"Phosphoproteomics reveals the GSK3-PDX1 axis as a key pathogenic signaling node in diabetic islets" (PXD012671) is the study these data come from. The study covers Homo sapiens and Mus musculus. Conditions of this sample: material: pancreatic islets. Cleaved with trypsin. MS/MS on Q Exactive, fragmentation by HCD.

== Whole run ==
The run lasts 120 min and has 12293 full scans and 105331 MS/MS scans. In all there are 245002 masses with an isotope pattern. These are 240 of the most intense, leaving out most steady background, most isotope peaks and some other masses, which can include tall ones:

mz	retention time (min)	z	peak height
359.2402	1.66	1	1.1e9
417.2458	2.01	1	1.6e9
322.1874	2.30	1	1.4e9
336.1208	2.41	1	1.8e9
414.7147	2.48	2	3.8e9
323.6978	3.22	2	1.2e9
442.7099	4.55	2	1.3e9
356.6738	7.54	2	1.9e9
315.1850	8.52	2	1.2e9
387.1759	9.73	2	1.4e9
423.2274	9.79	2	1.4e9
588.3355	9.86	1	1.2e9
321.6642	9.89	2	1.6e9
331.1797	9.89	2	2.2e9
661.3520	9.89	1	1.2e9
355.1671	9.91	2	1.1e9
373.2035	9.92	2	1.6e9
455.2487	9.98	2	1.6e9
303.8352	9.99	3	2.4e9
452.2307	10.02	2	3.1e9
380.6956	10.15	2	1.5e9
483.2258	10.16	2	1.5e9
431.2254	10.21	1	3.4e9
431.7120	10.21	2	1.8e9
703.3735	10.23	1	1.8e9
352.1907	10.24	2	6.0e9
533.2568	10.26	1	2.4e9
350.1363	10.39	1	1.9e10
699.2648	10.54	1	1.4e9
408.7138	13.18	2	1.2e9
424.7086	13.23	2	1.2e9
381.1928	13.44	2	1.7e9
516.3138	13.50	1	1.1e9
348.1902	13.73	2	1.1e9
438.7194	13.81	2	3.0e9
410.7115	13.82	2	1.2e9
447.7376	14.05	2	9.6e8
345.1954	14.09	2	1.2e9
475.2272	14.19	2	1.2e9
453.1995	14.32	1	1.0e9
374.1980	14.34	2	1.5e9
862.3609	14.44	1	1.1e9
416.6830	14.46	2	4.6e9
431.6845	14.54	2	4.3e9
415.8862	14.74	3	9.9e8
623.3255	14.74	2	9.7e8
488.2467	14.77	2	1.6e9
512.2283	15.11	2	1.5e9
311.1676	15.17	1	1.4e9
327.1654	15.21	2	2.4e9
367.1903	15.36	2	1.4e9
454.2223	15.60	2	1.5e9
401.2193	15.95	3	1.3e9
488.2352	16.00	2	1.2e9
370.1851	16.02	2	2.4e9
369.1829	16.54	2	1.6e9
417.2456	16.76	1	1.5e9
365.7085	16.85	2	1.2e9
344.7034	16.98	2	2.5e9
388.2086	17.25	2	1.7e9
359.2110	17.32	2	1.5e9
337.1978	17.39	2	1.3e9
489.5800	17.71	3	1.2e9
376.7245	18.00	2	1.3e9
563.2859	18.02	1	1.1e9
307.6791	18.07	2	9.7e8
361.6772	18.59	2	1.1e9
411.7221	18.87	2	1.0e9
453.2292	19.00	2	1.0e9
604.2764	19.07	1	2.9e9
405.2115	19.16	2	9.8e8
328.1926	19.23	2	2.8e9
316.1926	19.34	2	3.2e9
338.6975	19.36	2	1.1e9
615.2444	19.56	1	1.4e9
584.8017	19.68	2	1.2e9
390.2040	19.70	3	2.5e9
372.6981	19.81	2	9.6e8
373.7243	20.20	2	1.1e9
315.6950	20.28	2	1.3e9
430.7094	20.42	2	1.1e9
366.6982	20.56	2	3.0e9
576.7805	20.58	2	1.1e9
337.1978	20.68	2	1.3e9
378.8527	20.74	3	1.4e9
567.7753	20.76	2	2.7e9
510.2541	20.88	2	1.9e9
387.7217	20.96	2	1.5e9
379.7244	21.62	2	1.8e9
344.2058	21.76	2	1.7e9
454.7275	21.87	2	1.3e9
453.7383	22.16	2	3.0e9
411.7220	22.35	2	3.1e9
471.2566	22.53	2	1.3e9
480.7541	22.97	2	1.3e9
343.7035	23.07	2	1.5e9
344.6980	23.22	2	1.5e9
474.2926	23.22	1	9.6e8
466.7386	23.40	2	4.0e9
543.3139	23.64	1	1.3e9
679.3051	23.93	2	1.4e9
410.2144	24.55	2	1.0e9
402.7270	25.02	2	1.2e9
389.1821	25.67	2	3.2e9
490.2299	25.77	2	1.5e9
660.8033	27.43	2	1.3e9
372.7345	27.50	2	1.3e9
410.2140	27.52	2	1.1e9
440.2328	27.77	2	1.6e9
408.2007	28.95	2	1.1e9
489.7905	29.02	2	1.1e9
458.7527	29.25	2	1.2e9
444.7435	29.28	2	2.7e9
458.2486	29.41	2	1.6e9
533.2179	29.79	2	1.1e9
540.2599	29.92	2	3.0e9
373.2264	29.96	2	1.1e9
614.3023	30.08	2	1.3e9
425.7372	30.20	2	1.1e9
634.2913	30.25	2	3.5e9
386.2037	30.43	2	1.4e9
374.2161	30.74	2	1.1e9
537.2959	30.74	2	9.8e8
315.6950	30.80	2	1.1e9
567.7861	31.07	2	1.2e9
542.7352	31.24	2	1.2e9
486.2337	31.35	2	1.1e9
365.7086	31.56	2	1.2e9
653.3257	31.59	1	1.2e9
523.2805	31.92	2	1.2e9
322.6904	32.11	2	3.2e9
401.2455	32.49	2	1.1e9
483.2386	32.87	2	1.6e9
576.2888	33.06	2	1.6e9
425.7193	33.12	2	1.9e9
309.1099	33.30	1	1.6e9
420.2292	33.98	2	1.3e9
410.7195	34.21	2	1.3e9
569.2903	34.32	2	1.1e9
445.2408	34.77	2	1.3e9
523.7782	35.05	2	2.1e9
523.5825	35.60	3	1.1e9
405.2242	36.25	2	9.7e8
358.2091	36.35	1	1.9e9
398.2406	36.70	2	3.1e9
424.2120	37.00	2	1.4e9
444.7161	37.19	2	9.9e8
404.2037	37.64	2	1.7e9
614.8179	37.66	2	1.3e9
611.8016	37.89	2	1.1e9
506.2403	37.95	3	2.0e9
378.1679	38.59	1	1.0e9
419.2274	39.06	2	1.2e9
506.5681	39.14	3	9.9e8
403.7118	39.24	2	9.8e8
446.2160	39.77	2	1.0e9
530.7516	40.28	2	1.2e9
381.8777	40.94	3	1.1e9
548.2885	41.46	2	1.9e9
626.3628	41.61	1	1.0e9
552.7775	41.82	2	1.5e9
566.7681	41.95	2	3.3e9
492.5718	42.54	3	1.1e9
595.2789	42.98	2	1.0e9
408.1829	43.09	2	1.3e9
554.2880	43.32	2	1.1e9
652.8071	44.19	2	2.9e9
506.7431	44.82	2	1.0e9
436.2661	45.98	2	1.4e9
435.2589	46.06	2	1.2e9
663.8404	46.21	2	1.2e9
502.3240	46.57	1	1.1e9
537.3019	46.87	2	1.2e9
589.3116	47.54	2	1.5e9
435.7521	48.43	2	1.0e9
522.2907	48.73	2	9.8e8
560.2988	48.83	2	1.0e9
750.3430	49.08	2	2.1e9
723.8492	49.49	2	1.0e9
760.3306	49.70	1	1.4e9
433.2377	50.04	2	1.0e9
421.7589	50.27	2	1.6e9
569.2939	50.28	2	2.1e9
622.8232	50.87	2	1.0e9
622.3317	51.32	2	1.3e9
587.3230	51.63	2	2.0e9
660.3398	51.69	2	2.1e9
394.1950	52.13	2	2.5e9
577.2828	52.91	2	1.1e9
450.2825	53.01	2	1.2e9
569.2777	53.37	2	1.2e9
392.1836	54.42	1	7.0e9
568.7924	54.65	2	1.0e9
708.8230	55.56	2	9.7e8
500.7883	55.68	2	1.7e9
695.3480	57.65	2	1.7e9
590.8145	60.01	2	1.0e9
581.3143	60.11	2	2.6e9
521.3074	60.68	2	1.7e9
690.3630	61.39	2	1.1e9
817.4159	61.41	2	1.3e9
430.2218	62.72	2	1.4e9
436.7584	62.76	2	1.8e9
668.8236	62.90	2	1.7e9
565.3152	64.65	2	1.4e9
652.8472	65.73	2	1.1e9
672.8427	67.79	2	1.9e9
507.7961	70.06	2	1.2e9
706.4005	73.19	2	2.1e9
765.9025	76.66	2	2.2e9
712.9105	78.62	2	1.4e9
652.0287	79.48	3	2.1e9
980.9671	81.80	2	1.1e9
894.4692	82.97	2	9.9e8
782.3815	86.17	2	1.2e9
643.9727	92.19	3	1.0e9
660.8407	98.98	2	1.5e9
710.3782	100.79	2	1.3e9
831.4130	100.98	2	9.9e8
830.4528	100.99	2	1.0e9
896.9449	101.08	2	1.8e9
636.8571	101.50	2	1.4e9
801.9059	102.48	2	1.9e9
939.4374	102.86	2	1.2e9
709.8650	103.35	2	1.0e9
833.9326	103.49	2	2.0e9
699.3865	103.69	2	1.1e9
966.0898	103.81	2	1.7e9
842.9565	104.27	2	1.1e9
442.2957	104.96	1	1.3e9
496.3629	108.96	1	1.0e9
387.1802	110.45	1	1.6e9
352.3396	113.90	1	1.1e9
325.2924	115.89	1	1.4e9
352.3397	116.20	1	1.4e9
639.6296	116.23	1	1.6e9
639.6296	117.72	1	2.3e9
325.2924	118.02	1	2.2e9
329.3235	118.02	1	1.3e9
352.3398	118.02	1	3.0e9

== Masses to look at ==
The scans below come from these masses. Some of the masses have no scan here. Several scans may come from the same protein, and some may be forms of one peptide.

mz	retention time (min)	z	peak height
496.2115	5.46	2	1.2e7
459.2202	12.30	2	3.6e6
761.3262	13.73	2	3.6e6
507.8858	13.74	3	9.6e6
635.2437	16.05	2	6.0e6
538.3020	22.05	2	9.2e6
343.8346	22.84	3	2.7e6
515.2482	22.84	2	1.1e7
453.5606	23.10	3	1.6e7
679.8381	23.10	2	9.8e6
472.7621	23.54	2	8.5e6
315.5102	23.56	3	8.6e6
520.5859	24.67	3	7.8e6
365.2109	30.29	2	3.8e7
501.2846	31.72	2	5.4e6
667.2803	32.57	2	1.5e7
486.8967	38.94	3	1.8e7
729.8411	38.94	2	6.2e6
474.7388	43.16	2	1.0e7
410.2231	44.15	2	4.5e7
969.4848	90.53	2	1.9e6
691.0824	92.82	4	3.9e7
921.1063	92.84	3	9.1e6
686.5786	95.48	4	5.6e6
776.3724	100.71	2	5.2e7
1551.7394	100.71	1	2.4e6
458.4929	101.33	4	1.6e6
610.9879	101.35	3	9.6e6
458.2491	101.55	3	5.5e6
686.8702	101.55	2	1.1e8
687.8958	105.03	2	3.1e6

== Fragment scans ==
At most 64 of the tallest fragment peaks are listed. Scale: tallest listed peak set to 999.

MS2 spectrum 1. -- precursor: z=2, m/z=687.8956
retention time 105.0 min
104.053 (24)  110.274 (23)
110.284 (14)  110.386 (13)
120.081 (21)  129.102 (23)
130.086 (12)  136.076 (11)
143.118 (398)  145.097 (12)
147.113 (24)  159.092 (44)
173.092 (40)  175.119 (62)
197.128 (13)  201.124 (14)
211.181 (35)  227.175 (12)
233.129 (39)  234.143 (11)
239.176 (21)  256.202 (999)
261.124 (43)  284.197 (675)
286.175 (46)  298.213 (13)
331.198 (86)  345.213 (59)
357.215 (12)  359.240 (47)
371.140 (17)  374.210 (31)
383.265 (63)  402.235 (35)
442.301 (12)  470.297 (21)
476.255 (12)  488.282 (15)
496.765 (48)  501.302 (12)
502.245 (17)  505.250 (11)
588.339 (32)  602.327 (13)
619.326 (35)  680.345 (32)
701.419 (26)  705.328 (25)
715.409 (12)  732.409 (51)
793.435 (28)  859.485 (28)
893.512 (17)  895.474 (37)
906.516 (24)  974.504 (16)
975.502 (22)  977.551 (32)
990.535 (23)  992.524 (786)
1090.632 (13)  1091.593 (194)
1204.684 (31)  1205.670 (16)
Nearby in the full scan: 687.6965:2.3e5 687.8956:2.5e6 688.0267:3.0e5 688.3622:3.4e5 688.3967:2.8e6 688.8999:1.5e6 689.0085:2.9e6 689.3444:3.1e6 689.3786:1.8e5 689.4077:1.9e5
Peptide call: (+57.02)-LLVPYLMEAIR
Posterior probability: 0.85
From: Hydroxyacyl-coenzyme A dehydrogenase, mitochondrial (HADH, Q16836)
Assignments: a2 = 256.202 | y8 = 992.524 | b2 = 284.197 | a1 = 143.118 | y9 = 1091.593 | b3 = 383.265 | y1 = 175.119 | y6 = 732.409 | y8^2 = 496.765 | y3 = 359.240 | int(PY) = 261.124 | int(PY-CO) = 233.129 | y7 = 895.474 | y5 = 619.326 | int(PYL) = 374.210 | y10 = 1204.684 | int(PYLMEA) = 705.328 | immonium M = 104.053 | y8-NH3 = 975.502 | y4 = 488.282 | int(VP) = 197.128 | int(PYLM) = 505.250 | immonium Y = 136.076

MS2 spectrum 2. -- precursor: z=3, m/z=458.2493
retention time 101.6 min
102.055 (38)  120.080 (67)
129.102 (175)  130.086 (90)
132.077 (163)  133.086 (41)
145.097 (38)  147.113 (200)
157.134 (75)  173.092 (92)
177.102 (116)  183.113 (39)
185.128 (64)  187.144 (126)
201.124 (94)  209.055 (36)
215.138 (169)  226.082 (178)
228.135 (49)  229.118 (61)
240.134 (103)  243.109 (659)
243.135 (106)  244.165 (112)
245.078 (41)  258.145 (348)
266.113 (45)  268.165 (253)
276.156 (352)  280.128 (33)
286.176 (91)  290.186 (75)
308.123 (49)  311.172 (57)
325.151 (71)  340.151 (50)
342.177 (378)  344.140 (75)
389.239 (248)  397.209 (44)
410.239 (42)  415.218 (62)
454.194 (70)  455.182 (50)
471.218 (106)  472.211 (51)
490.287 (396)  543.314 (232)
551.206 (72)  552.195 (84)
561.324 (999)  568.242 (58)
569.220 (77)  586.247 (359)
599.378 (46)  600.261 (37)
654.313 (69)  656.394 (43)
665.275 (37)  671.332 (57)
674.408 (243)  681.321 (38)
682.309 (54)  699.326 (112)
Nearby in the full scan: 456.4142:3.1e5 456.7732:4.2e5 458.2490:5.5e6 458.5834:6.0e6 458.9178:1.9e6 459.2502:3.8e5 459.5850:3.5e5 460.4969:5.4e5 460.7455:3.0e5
Peptide call: NQVEDLLATLEK
Posterior probability: 0.99
From: Nicastrin (NCSTN, Q92542)
Assignments: y5 = 561.324 | b2 = 243.109 | y4 = 490.287 | b3 = 342.177 | b5 = 586.247 | y2 = 276.156 | y2-H2O = 258.145 | int(LAT-H2O) = 268.165 | y3 = 389.239 | y6 = 674.408 | y5-H2O = 543.314 | y1 = 147.113 | b2-NH3 = 226.082 | y1-H2O = 129.102 | int(TL) = 215.138 | int(TL-CO) = 187.144 | b6 = 699.326 | b4 = 471.218 | int(LE) = 243.135 | int(VE-CO) = 201.124 | int(AT) = 173.092 | int(LAT) = 286.176 | y1-NH3 = 130.086 | b5-NH3 = 569.220 | int(LA-CO) = 157.134 | b3-NH3 = 325.151 | b4-NH3 = 454.194 | int(LA) = 185.128 | int(ATLE) = 415.218 | int(VE) = 229.118 | b5-H2O = 568.242 | a6 = 671.332 | b6-NH3 = 682.309 | int(QV) = 228.135 | y6-H2O = 656.394 | int(ED) = 245.078 | b6-H2O = 681.321 | int(AT-CO) = 145.097 | immonium E = 102.055

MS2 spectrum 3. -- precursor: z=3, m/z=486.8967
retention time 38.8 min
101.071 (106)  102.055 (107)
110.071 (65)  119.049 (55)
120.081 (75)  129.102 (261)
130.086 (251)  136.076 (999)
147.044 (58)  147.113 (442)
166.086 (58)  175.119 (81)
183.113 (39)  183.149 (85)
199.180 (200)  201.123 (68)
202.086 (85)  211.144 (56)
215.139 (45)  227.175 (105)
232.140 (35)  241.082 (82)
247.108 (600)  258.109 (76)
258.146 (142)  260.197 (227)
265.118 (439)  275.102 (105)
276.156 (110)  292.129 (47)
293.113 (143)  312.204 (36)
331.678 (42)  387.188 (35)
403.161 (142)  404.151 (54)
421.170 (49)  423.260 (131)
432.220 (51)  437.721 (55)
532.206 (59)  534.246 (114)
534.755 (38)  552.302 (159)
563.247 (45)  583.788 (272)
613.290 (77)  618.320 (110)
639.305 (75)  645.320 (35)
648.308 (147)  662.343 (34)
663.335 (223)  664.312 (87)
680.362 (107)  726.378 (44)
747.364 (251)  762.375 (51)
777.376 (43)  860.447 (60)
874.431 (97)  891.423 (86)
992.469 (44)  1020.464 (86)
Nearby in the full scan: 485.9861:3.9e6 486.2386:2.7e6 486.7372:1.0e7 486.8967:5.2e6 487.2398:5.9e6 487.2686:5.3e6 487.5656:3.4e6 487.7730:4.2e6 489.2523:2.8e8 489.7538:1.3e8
Peptide call: YEVFRTEEEEK
Posterior probability: 0.99
From: Ubiquitin carboxyl-terminal hydrolase isozyme L3 (UCHL3, P15374) (or a close relative)
Assignments: immonium Y = 136.076 | y1 = 147.113 | a2 = 265.118 | y9^2 = 583.788 | y1-H2O = 129.102 | y1-NH3 = 130.086 | y10^2 = 648.308 | b2 = 293.113 | y2-H2O = 258.146 | y4 = 534.246 | y2 = 276.156 | immonium E = 102.055 | b2-H2O = 275.102 | y10-H2O^2 = 639.305 | immonium F = 120.081 | y3-H2O = 387.188
Likely also present: ILESVAEGR, 2+, precursor 487.27. Ions: y1 = 175.119 | b2 = 227.175 | y2 = 232.140 | y4 = 432.220 | y6 = 618.320 | y7 = 747.364 | y8 = 860.447

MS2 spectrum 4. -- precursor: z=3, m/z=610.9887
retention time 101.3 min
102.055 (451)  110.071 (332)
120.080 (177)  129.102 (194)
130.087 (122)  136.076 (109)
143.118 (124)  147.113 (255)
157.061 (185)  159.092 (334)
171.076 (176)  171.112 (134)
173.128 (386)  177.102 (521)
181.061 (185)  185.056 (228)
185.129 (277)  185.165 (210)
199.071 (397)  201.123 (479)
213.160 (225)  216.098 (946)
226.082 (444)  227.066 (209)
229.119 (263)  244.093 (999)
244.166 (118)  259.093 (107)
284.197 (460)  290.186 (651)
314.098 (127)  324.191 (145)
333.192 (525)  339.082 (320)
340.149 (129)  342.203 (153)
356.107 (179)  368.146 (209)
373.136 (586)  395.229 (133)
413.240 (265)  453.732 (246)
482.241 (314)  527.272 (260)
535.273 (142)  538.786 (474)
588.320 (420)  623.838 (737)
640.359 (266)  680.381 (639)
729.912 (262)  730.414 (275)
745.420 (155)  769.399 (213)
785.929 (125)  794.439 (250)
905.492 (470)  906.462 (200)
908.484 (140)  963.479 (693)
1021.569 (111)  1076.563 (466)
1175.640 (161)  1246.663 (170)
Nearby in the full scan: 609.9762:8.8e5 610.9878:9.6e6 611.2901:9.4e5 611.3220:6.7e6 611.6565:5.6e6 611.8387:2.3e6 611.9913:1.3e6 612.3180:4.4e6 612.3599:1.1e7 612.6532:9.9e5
Peptide call: NEEVLAVLGHELGHWK
Posterior probability: 0.99
From: CAAX prenyl protease 1 homolog (ZMPSTE24, O75844)
Assignments: b2 = 244.093 | a2 = 216.098 | y11^2 = 623.838 | y8 = 963.479 | y12^2 = 680.381 | b3 = 373.136 | y2 = 333.192 | int(EV-CO) = 201.123 | y9^2 = 538.786 | y9 = 1076.563 | int(VLA) = 284.197 | immonium E = 102.055 | b2-H2O = 226.082 | y10^2 = 588.320 | immonium W = 159.092 | immonium H = 110.071 | y8^2 = 482.241 | int(LA) = 185.129 | y13^2 iso1 = 730.414 | y5 = 640.359 | int(EVLA) = 413.240 | int(EV) = 229.119 | y13^2 = 729.912 | y4 = 527.272 | y1 = 147.113 | y14^2 = 794.439 | y7^2 = 453.732 | int(VL) = 213.160 | y6 = 769.399 | int(VL-CO) = 185.165 | b2-NH3 = 227.066 | y7 = 906.462 | y1-H2O = 129.102 | b3-NH3 = 356.107 | y11 = 1246.663 | y10 = 1175.640 | int(EVL) = 342.203 | int(EVL-H2O) = 324.191 | int(AV) = 171.112 | y14-NH3^2 = 785.929 | int(AV-CO) = 143.118 | y1-NH3 = 130.087 | int(EE) = 259.093

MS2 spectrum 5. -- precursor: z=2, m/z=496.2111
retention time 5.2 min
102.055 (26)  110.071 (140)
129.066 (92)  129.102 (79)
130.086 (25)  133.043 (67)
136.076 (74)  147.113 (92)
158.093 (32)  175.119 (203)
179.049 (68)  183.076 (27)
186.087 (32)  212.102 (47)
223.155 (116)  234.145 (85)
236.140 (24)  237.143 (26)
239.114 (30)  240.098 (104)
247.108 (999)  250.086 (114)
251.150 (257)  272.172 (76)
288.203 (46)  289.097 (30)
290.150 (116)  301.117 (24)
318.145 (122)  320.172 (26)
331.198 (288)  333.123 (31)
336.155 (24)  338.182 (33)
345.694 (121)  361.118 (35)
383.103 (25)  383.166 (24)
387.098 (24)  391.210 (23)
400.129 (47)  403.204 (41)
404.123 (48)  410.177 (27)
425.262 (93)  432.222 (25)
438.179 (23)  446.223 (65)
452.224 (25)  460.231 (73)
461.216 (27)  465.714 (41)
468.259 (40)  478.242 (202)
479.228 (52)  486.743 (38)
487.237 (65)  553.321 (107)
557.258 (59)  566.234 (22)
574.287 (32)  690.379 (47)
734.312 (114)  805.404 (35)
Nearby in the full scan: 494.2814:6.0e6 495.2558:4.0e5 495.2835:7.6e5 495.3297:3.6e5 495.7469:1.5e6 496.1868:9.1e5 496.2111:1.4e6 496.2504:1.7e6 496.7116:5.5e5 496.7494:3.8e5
Peptide call: EQC(+57.02)QDPSK
Posterior probability: 0.99
From: Nicastrin (NCSTN, Q92542)
Assignments: y3 = 331.198 | y6 = 734.312 | b2-H2O = 240.098 | y1 = 147.113 | y2 = 234.145 | y1-H2O = 129.102 | immonium C(cam) = 133.043 | y4 = 446.223 | y5-NH3 = 557.258 | b3-H2O = 400.129 | y5 = 574.287 | a1 = 102.055 | y1-NH3 = 130.086

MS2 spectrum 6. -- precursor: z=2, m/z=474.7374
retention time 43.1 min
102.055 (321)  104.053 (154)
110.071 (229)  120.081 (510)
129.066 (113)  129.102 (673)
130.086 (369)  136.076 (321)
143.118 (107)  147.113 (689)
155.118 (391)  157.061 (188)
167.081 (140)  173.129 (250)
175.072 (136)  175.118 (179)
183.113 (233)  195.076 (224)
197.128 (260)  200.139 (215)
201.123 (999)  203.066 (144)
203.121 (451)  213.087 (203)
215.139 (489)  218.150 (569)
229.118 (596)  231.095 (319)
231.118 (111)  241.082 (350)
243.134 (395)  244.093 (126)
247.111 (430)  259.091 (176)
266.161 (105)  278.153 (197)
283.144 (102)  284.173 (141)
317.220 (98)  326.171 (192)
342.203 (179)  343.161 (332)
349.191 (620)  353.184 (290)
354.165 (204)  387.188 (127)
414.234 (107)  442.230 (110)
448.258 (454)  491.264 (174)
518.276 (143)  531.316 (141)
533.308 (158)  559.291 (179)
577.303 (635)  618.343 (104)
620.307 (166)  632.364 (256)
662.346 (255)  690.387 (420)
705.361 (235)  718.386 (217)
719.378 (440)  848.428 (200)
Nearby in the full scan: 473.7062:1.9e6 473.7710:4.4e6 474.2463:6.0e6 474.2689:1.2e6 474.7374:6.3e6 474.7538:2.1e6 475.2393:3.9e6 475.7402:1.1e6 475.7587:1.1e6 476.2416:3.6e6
Peptide call: EEIEVMAK
Posterior probability: 0.99
From: CAAX prenyl protease 1 homolog (ZMPSTE24, O75844)
Assignments: y2-NH3 = 201.123 | y1 = 147.113 | y1-H2O = 129.102 | y5 = 577.303 | y3 = 349.191 | y2 = 218.150 | y4 = 448.258 | y6 = 690.387 | y1-NH3 = 130.086 | b2-H2O = 241.082 | a1 = 102.055 | a2 = 231.095 | y2-H2O = 200.139 | b3-H2O = 354.165 | y5-H2O = 559.291 | int(IEV) = 342.203 | b2 = 259.091 | immonium M = 104.053

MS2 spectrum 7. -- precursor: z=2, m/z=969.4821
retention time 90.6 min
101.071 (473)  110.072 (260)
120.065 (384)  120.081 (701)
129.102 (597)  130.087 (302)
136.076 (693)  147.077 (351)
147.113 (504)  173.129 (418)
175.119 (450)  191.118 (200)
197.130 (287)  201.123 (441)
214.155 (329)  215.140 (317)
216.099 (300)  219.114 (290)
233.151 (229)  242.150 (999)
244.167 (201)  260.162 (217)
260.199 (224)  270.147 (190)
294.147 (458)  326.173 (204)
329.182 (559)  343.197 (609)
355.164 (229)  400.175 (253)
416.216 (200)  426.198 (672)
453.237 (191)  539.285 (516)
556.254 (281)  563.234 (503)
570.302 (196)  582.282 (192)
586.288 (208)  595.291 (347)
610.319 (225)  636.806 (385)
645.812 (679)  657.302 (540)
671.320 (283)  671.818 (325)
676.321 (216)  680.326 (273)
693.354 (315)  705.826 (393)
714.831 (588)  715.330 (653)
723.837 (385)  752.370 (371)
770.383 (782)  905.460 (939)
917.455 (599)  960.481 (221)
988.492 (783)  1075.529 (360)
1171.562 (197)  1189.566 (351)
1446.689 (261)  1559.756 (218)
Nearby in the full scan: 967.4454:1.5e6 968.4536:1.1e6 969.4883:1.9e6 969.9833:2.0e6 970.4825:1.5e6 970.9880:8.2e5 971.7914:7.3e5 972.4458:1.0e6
Peptide call: FAAEHTIFASNTSSLQIT
Posterior probability: 0.99
From: Hydroxyacyl-coenzyme A dehydrogenase, mitochondrial (HADH, Q16836)
Assignments: int(LQ) = 242.150 | b9 = 988.492 | b7 = 770.383 | immonium F = 120.081 | b12^2 = 645.812 | y3-H2O = 343.197 | b8 = 917.455 | int(SLQ) = 329.182 | b6 = 657.302 | immonium Q = 101.071 | int(SL) = 201.123 | int(SL-CO) = 173.129 | b12-H2O^2 = 636.806 | b14-H2O^2 = 723.837 | y1 = 120.065 | b7-H2O = 752.370 | b10 = 1075.529 | b11 = 1189.566 | b11^2 = 595.291 | int(LQ-CO) = 214.155 | y2-H2O = 215.140 | int(NT) = 216.099 | b2 = 219.114 | b5 = 556.254 | b13-H2O^2 = 680.326 | immonium H = 110.072 | y2 = 233.151 | p-H2O^2 = 960.481 | b15-H2O = 1559.756 | b11-H2O^2 = 586.288 | a2 = 191.118 | int(SSLQ) = 416.216 | b11-H2O = 1171.562

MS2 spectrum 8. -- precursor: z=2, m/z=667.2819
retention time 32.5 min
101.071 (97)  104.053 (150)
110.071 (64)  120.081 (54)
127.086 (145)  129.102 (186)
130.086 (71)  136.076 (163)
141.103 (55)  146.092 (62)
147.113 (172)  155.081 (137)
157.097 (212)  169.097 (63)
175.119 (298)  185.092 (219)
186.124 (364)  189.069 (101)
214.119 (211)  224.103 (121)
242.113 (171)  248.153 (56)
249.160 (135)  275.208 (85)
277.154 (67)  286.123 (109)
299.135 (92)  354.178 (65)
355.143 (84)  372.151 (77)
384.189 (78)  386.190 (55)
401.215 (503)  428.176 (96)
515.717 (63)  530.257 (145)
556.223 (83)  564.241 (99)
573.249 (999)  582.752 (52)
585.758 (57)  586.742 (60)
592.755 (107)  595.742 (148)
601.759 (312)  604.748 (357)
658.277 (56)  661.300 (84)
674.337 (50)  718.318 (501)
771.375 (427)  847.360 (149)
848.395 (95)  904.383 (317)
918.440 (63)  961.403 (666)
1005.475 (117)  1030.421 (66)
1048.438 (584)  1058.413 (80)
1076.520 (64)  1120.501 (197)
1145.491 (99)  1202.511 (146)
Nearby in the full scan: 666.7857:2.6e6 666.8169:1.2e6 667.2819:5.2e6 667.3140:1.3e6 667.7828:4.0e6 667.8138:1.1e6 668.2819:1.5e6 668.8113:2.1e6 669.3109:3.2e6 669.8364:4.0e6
Peptide call: MGPSGGEGMEPER
Posterior probability: 0.99
From: LIM and SH3 domain protein 1 (LASP1, Q14847)
Assignments: y11^2 = 573.249 | y9 = 961.403 | y10 = 1048.438 | y3 = 401.215 | y6 = 718.318 | y8 = 904.383 | y12^2 = 601.759 | y1 = 175.119 | int(PS) = 185.092 | int(PS-CO) = 157.097 | int(GPS) = 242.113 | immonium M = 104.053 | y7 = 847.360 | y12 = 1202.511 | int(GP-CO) = 127.086 | y4 = 530.257 | int(GP) = 155.081 | int(GPS-H2O) = 224.103 | b3 = 286.123 | y12-H2O^2 = 592.755 | b2 = 189.069 | y11 = 1145.491 | y11-H2O^2 = 564.241 | int(PSGGE) = 428.176 | int(GPSG) = 299.135 | y5 = 661.300 | b4-H2O = 355.143 | y3-NH3 = 384.189 | y10-H2O = 1030.421 | y10-H2O^2 = 515.717 | p-H2O^2 = 658.277

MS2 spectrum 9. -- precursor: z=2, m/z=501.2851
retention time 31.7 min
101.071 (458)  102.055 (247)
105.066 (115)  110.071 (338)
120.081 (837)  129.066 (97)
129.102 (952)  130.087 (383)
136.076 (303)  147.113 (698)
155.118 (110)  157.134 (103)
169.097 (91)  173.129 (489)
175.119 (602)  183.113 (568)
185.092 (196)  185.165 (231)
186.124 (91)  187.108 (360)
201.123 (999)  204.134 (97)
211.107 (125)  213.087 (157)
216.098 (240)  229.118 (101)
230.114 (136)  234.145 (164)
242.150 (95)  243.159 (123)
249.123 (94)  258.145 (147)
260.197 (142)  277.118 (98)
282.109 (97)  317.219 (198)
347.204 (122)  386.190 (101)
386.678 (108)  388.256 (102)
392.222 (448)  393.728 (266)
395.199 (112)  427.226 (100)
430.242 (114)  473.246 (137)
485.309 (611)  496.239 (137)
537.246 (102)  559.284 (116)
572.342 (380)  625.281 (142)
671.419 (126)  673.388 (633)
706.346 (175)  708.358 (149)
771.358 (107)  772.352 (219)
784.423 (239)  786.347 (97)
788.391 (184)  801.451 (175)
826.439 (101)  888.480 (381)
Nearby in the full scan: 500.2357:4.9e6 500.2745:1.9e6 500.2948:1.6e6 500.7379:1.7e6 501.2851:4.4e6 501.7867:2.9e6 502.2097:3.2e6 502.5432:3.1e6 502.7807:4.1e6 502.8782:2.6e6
Peptide call: LSQTSPAGLK
Posterior probability: 0.99
From: Integrator complex subunit 5 (INTS5, Q6P9B9)
Assignments: b2 = 201.123 | y1-H2O = 129.102 | y1 = 147.113 | y7 = 673.388 | y5 = 485.309 | b2-H2O = 183.113 | a2 = 173.129 | immonium Q = 101.071 | y8-H2O^2 = 392.222 | y1-NH3 = 130.087 | y9 = 888.480 | y6 = 572.342 | int(SQ) = 216.098 | y8-NH3 = 784.423 | y3 = 317.219 | int(SP) = 185.092 | y8 = 801.451 | y2 = 260.197 | int(QT) = 230.114 | y5^2 = 243.159 | y4 = 388.256 | int(AG) = 129.066 | int(AGL) = 242.150 | int(PA) = 169.097

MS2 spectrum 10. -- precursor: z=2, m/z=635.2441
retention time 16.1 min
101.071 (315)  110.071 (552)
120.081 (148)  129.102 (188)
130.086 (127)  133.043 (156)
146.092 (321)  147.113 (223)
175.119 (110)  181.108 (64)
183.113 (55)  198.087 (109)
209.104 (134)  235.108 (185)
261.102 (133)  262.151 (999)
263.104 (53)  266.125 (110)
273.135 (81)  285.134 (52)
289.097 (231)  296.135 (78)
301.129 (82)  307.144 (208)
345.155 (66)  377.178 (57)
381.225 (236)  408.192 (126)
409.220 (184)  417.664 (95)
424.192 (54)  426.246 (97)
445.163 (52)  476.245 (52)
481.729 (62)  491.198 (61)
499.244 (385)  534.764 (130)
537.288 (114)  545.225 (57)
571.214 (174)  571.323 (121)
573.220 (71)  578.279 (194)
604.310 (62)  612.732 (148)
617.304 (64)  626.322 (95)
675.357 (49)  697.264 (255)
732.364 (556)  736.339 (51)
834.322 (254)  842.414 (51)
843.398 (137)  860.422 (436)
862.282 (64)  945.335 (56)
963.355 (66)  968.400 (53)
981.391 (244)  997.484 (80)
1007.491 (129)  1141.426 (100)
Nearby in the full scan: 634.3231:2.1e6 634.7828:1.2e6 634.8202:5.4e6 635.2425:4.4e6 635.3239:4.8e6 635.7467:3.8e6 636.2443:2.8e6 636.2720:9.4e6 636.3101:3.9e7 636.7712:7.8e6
Peptide call: (+57.02)-AC(+57.02)FHC(+57.02)ETC(+57.02)K
Posterior probability: 0.85
From: LIM and SH3 domain protein 1 (LASP1, Q14847)
Assignments: immonium H = 110.071 | a1 = 101.071 | y5 = 697.264 | y6 = 834.322 | y7 = 981.391 | b2 = 289.097 | y1 = 147.113 | y2 = 307.144 | y1-H2O = 129.102 | y8^2 = 571.214 | immonium C(cam) = 133.043 | immonium F = 120.081 | a2 = 261.102 | y1-NH3 = 130.086 | y3 = 408.192 | y8 = 1141.426 | y6^2 = 417.664 | b4 = 573.220 | b7 = 963.355 | y7^2 = 491.198 | a4 = 545.225 | b7-H2O = 945.335 | int(C(+57.02)FH) = 445.163

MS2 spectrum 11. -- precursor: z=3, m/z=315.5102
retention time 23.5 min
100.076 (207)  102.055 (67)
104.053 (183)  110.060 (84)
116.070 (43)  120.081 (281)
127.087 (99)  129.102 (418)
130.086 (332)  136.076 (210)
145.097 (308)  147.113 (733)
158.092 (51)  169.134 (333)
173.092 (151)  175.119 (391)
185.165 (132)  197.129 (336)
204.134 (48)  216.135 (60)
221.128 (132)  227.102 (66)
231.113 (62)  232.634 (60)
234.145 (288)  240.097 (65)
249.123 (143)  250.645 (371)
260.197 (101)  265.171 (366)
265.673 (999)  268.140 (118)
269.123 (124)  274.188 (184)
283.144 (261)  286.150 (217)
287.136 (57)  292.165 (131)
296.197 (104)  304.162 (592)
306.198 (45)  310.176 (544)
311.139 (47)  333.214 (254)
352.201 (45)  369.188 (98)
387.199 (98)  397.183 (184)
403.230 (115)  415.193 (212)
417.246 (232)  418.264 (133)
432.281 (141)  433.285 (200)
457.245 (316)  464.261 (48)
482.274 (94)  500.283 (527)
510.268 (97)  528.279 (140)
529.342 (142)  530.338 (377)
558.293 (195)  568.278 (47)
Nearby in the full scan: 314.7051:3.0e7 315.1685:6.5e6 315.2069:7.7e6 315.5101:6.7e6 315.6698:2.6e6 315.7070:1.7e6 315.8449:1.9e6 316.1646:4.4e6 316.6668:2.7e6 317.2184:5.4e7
Peptide call: ERELIER
Posterior probability: 0.99
From: Calcium uniporter protein, mitochondrial (MCU, Q8NE86)
Assignments: y4^2 = 265.673 | y2 = 304.162 | a4 = 500.283 | y1 = 175.119 | y3 = 417.246 | b2 = 286.150 | b3 = 415.193 | b3-H2O = 397.183 | b4 = 528.279 | b2-NH3 = 269.123 | b2-H2O = 268.140 | a3 = 387.199 | b4-H2O = 510.268 | a1 = 102.055 | y2-NH3 = 287.136 | y1-NH3 = 158.092

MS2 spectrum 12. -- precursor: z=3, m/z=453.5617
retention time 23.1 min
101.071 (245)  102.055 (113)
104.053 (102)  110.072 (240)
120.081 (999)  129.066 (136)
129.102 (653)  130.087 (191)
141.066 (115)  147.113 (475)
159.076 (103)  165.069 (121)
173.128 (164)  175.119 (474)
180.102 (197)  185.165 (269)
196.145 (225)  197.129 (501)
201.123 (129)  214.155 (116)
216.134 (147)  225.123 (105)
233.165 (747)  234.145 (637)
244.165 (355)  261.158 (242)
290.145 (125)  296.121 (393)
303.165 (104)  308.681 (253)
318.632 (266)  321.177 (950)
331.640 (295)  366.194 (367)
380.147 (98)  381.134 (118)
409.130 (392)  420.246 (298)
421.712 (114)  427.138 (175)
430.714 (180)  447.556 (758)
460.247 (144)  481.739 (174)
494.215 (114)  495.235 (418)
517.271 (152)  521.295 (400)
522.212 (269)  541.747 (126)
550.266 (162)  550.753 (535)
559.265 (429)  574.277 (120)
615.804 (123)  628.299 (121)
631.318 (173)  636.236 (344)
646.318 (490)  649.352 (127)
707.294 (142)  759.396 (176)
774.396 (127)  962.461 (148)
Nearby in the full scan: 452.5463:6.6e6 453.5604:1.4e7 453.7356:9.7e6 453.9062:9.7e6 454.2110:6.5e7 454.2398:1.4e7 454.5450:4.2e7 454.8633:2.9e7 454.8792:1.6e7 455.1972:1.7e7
Peptide call: QLQEEDRGIDR
Posterior probability: 0.99
From: Calcium uniporter protein, mitochondrial (MCU, Q8NE86)
Assignments: p-H2O^3 = 447.556 | y9-NH3^2 = 550.753 | y1 = 175.119 | y9^2 = 559.265 | y8^2 = 495.235 | y6^2 = 366.194 | y5^2 = 308.681 | a1 = 101.071 | y7^2 = 430.714 | y9-H2O^2 = 550.266 | y4 = 460.247 | y2 = 290.145 | y10^2 = 615.804 | b5 = 628.299 | a2 = 214.155 | y7-H2O^2 = 421.712 | immonium E = 102.055 | b2-NH3 = 225.123

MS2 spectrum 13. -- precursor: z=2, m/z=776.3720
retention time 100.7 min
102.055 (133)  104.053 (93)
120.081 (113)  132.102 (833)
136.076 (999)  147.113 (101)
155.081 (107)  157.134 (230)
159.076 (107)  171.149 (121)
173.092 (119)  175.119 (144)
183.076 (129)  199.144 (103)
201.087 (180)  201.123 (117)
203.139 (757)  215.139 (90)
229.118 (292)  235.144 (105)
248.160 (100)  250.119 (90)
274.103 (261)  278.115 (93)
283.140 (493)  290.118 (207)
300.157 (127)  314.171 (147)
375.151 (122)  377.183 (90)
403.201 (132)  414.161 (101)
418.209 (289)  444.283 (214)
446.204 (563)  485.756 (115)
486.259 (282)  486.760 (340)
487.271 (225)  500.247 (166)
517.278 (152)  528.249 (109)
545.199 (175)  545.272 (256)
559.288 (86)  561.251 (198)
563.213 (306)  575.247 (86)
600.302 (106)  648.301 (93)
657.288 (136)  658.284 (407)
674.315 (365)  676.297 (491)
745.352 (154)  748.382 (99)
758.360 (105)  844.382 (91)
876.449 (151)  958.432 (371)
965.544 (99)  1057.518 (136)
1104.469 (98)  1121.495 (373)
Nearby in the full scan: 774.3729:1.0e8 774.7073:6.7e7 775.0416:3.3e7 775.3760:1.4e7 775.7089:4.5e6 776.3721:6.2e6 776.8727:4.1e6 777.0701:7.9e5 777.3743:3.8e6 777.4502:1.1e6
Peptide call: TGDTGMLPANYVEAI
Posterior probability: 0.99
From: LIM and SH3 domain protein 1 (LASP1, Q14847)
Assignments: immonium Y = 136.076 | y1 = 132.102 | y2 = 203.139 | int(PANY) = 446.204 | int(PAN) = 283.140 | b7 = 676.297 | b7-H2O = 658.284 | b11 = 1121.495 | b10 = 958.432 | int(PANYVE) = 674.315 | b6 = 563.213 | int(VE) = 229.118 | b3 = 274.103 | int(PANYV) = 545.272 | int(TGM) = 290.118 | int(EA) = 201.087 | b6-H2O = 545.199 | y8 = 876.449 | y3-H2O = 314.171 | immonium E = 102.055 | int(TGML) = 403.201 | int(EA-H2O) = 183.076 | int(VEA) = 300.157 | b4 = 375.151 | int(EA-CO) = 173.092 | int(VE-CO) = 201.123 | b2 = 159.076 | b5-H2O = 414.161 | b11-NH3 = 1104.469 | a7 = 648.301 | int(NY) = 278.115 | immonium M = 104.053 | b9 = 844.382 | int(NYV) = 377.183 | int(NY-CO) = 250.119

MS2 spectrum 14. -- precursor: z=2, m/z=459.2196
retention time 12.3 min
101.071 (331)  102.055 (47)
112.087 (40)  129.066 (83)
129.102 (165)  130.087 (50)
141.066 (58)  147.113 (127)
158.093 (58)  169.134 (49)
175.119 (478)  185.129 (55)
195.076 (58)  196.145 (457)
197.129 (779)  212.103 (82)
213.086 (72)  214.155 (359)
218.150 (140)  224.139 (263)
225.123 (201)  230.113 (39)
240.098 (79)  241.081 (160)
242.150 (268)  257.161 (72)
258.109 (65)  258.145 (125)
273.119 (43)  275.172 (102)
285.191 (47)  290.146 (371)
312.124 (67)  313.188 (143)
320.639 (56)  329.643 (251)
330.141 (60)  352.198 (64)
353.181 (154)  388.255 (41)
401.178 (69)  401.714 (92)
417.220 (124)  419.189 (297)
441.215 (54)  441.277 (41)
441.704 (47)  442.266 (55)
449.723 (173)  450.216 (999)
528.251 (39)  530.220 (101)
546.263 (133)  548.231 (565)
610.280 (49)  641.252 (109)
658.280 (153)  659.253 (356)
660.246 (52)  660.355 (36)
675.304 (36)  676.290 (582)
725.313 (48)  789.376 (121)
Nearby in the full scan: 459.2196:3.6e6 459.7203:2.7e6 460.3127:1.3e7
Peptide call: QLQEEDR
Posterior probability: 0.99
From: Calcium uniporter protein, mitochondrial (MCU, Q8NE86)
Assignments: p-H2O^2 = 450.216 | y5 = 676.290 | y4 = 548.231 | y1 = 175.119 | y2 = 290.146 | a2 = 214.155 | a1 = 101.071 | y3 = 419.189 | b2 = 242.150 | b2-H2O = 224.139 | y5-H2O^2 = 329.643 | b2-NH3 = 225.123 | b3-NH3 = 353.181 | y5-H2O = 658.280 | y6 = 789.376 | y4-H2O = 530.220 | int(QE-H2O) = 240.098 | y3-H2O = 401.178 | int(QE) = 258.109 | b3-H2O = 352.198 | y1-NH3 = 158.093 | b5-H2O = 610.280 | b6-H2O = 725.313 | immonium E = 102.055 | y2-NH3 = 273.119 | immonium R-NH3 = 112.087 | int(QE-CO) = 230.113

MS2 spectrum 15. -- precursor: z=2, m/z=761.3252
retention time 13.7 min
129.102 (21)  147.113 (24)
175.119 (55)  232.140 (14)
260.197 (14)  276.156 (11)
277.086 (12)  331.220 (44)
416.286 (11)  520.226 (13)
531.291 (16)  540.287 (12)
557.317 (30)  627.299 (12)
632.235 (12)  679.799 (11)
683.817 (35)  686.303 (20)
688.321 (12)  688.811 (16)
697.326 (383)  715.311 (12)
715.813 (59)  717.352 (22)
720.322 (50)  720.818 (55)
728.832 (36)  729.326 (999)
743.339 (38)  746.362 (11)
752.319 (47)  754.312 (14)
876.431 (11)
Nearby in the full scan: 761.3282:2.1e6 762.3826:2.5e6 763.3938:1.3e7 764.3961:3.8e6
Peptide call: M(+15.99)GPSGGEGM(+15.99)EPERR
Posterior probability: 0.90
From: LIM and SH3 domain protein 1 (LASP1, Q14847)
Assignments: p-CH4SO^2 = 729.326 | y1 = 175.119 | p-H2O^2 = 752.319 | y2 = 331.220 | y4 = 557.317 | y4-NH3 = 540.287 | b7 = 632.235

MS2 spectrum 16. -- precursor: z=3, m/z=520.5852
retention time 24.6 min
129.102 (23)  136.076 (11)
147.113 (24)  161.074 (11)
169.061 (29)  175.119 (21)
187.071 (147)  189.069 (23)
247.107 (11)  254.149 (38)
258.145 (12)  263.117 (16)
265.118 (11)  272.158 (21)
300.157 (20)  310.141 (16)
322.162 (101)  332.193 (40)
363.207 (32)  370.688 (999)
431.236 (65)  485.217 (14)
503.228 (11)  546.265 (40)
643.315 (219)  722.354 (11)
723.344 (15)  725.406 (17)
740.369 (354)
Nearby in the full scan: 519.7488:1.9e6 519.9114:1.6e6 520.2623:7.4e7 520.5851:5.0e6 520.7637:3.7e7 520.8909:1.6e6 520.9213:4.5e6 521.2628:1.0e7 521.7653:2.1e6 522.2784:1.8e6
Peptide call: none found
Several fragments fit a peptide of similar m/z: EGIPPDQQR, 2+, precursor 520.26. Ions: y1 = 175.119 | b2 = 187.071 | b3 = 300.157 | y3 = 431.236 | y4 = 546.265 | y5 = 643.315 | y6 = 740.369

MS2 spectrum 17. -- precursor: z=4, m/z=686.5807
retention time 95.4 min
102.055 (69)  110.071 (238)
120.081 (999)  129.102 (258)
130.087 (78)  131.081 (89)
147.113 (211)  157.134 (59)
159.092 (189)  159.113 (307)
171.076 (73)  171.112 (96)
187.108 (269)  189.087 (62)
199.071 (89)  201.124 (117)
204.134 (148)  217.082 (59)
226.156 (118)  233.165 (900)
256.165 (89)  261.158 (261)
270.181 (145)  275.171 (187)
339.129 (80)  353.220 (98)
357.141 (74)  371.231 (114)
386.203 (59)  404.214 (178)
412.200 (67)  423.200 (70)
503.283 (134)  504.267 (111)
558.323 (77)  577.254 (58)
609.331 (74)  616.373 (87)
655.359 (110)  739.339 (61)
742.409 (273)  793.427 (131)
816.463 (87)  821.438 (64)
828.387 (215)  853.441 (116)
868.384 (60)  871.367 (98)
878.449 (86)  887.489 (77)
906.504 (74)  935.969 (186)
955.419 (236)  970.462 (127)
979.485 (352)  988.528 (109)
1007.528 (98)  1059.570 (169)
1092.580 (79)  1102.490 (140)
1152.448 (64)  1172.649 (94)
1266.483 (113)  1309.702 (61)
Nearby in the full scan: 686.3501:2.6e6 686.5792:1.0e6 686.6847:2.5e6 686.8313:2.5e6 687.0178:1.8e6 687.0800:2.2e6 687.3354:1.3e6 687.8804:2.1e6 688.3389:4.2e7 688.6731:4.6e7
Peptide call: FIVD(-18.01)GWHEMDAENPLHQPSPSLNK
Posterior probability: 0.15
Lower-ranked matches: FIVDGWHEMD(-18.01)AENPLHQPSPSLNK (0.15)
Same sequence; the site is what is uncertain.
From: Hydroxyacyl-coenzyme A dehydrogenase, mitochondrial (HADH, Q16836), if the peptide is right
Assignments, taking the likeliest candidate: immonium F = 120.081 | a2 = 233.165 | y7 = 742.409 | b2 = 261.158 | y1-H2O = 129.102 | immonium H = 110.071 | b22^3 = 828.387 | y1 = 147.113 | immonium W = 159.092 | int(SL) = 201.124 | y8-NH3 = 853.441 | y9^2 = 504.267 | y9 = 1007.528 | y2^2 = 131.081 | y1-NH3 = 130.087 | y5 = 558.323 | y11^2 = 609.331 | immonium E = 102.055

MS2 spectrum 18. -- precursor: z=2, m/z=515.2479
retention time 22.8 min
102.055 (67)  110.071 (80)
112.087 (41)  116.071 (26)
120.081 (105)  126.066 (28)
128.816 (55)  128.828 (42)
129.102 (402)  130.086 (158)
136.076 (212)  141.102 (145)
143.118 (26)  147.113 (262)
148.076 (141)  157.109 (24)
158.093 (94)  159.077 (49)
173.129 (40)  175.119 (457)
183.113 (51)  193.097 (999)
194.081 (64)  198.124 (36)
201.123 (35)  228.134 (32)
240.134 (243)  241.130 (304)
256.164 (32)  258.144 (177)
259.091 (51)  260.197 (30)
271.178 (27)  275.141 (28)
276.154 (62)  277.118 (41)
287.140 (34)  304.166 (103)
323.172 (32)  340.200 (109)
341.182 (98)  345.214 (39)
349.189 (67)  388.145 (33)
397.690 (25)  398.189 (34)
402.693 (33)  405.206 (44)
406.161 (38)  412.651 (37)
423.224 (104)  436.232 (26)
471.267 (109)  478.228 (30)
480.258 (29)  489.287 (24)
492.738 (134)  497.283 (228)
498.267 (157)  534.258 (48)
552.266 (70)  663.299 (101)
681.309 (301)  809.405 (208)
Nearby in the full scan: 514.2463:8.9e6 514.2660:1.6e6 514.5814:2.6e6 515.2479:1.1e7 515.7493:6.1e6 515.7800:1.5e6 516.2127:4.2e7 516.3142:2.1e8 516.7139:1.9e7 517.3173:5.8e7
Peptide call: (+57.02)-YKEEFEK
Posterior probability: 0.90
From: LIM and SH3 domain protein 1 (LASP1, Q14847)
Assignments: a1 = 193.097 | y1-H2O = 129.102 | y5 = 681.309 | y1 = 147.113 | immonium Y = 136.076 | y6 = 809.405 | y2-H2O = 258.144 | y1-NH3 = 130.086 | immonium F = 120.081 | y3 = 423.224 | y5-H2O = 663.299 | y4 = 552.266 | immonium E = 102.055 | b2 = 349.189 | y2 = 276.154 | int(EE) = 259.091 | y4-H2O = 534.258 | y6^2 = 405.206 | int(EF) = 277.118 | int(EEF) = 406.161 | b3 = 478.228

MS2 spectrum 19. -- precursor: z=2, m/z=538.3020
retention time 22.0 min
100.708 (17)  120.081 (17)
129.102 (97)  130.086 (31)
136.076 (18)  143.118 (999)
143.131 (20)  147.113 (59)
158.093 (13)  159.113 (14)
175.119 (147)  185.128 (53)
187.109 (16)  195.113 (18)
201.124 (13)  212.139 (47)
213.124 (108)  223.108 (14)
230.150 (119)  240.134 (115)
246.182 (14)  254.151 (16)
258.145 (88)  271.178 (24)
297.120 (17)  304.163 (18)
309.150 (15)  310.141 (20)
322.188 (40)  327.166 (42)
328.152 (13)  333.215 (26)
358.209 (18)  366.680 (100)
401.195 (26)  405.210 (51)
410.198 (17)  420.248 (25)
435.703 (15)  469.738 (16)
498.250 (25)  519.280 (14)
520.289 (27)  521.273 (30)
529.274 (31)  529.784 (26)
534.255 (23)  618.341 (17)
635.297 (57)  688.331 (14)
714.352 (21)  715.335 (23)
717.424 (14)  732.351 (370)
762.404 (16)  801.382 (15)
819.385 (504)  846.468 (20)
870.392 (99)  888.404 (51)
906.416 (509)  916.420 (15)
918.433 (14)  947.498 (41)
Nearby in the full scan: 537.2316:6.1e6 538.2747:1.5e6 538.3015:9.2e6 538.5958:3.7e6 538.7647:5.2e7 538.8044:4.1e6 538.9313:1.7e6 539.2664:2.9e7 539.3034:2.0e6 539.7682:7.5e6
Peptide call: KTEVVADSVK
Posterior probability: 0.90
From: Isoform 8 of Dystonin (DST, Q03001-13)
Assignments: b2 = 230.150 | b2-NH3 = 213.124 | y1-H2O = 129.102 | y1 = 147.113 | b2-H2O = 212.139 | y9 = 947.498 | y1-NH3 = 130.086 | p-NH3^2 = 529.784 | y3 = 333.215 | y8 = 846.468 | y6 = 618.341 | y5 = 519.280 | y7 = 717.424 | y2 = 246.182

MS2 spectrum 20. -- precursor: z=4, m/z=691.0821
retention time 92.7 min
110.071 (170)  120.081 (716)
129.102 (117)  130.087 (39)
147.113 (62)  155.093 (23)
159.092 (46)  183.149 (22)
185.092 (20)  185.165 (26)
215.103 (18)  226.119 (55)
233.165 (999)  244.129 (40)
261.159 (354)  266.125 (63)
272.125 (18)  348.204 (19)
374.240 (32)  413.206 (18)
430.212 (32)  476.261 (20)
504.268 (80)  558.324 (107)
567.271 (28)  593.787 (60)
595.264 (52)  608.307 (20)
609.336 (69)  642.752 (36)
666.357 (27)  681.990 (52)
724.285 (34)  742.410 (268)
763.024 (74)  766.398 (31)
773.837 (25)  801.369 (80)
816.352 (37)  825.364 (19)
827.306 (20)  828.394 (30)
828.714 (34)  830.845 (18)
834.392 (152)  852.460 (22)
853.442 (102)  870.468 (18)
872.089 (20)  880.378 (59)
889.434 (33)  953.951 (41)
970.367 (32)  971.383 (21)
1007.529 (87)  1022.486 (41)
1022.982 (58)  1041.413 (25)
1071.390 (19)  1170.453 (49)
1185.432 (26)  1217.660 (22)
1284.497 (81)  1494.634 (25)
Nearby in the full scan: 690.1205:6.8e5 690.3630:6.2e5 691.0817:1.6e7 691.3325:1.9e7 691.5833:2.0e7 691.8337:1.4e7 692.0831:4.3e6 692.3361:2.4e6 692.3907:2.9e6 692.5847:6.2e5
Peptide call: FIVDGWHEMDAENPLHQPSPSLNK
Posterior probability: 0.99
From: Hydroxyacyl-coenzyme A dehydrogenase, mitochondrial (HADH, Q16836)
Assignments: a2 = 233.165 | immonium F = 120.081 | b2 = 261.159 | y7 = 742.410 | immonium H = 110.071 | b22^3 = 834.392 | y1-H2O = 129.102 | y5 = 558.324 | y8-NH3 = 853.442 | y9 = 1007.529 | y21^3 = 801.369 | y9^2 = 504.268 | y20^3 = 763.024 | y11^2 = 609.336 | int(HQ) = 266.125 | y1 = 147.113 | y18^2 iso1 = 1022.982 | int(QP) = 226.119 | y18^3 = 681.990 | immonium W = 159.092 | y17^2 = 953.951 | y18^2 = 1022.486 | y2-NH3 = 244.129 | y1-NH3 = 130.087 | y16^2 = 889.434 | y3 = 374.240 | y14^2 = 766.398 | y12^2 = 666.357 | y11 = 1217.660 | y8-H2O = 852.460 | int(PS) = 185.092 | y23^3 = 872.089 | int(PLHQ) = 476.261 | int(PLH) = 348.204 | y8 = 870.468 | int(VDG) = 272.125 | int(VD) = 215.103

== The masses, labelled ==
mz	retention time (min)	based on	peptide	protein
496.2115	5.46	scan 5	EQC(+57.02)QDPSK	NCSTN
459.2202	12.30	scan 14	QLQEEDR	MCU
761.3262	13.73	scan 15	M(+15.99)GPSGGEGM(+15.99)EPERR	LASP1
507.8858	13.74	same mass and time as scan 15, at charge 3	M(+15.99)GPSGGEGM(+15.99)EPERR	LASP1
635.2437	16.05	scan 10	(+57.02)-AC(+57.02)FHC(+57.02)ETC(+57.02)K	LASP1
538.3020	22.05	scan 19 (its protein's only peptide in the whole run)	KTEVVADSVK	DST (rests on one peptide)
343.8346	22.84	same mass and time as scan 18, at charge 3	(+57.02)-YKEEFEK	LASP1
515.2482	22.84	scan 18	(+57.02)-YKEEFEK	LASP1
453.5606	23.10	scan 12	QLQEEDRGIDR	MCU
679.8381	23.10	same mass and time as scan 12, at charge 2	QLQEEDRGIDR	MCU
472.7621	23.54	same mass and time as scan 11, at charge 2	ERELIER	MCU
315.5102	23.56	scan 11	ERELIER	MCU
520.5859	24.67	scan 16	not assigned	-
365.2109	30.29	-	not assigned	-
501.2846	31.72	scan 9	LSQTSPAGLK	INTS5
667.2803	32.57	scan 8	MGPSGGEGMEPER	LASP1
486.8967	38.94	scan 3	YEVFRTEEEEK	UCHL3 (or a close relative)
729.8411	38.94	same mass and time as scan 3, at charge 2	YEVFRTEEEEK	UCHL3 (or a close relative)
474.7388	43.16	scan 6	EEIEVMAK	ZMPSTE24
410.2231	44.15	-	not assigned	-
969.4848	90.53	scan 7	FAAEHTIFASNTSSLQIT	HADH
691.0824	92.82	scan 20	FIVDGWHEMDAENPLHQPSPSLNK	HADH
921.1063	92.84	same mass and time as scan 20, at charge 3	FIVDGWHEMDAENPLHQPSPSLNK	HADH
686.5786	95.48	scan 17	FIVD(-18.01)GWHEMDAENPLHQPSPSLNK (only a guess)	HADH, if the peptide is right
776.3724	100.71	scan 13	TGDTGMLPANYVEAI	LASP1
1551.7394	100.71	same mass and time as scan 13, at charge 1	TGDTGMLPANYVEAI	LASP1
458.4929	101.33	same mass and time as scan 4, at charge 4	NEEVLAVLGHELGHWK	ZMPSTE24
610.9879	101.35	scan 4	NEEVLAVLGHELGHWK	ZMPSTE24
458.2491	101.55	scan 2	NQVEDLLATLEK	NCSTN
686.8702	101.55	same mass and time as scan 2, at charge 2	NQVEDLLATLEK	NCSTN
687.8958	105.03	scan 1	(+57.02)-LLVPYLMEAIR	HADH

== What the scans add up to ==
- Scans 1, 7 and 20: 3 peptides of Hydroxyacyl-coenzyme A dehydrogenase, mitochondrial (HADH, Q16836). These scans cover residues 137-154, 222-232 and 272-295 of its 314 residues. Scan 17 may belong here too.
- Scans 2 and 5: 2 peptides of Nicastrin (NCSTN, Q92542). These scans cover residues 392-403 and 584-591 of its 709 residues.
- Scans 4 and 6: 2 peptides of CAAX prenyl protease 1 homolog (ZMPSTE24, O75844). These scans cover residues 236-243 and 326-341 of its 475 residues.
- Scans 8, 10, 13, 15 and 18: 5 peptides of LIM and SH3 domain protein 1 (LASP1, Q14847). These scans cover residues 28-36, 86-92, 131-144 and 247-261 of its 261 residues.
- Scans 11, 12 and 14: 3 peptides of Calcium uniporter protein, mitochondrial (MCU, Q8NE86). These scans cover residues 114-124 and 200-206 of its 351 residues.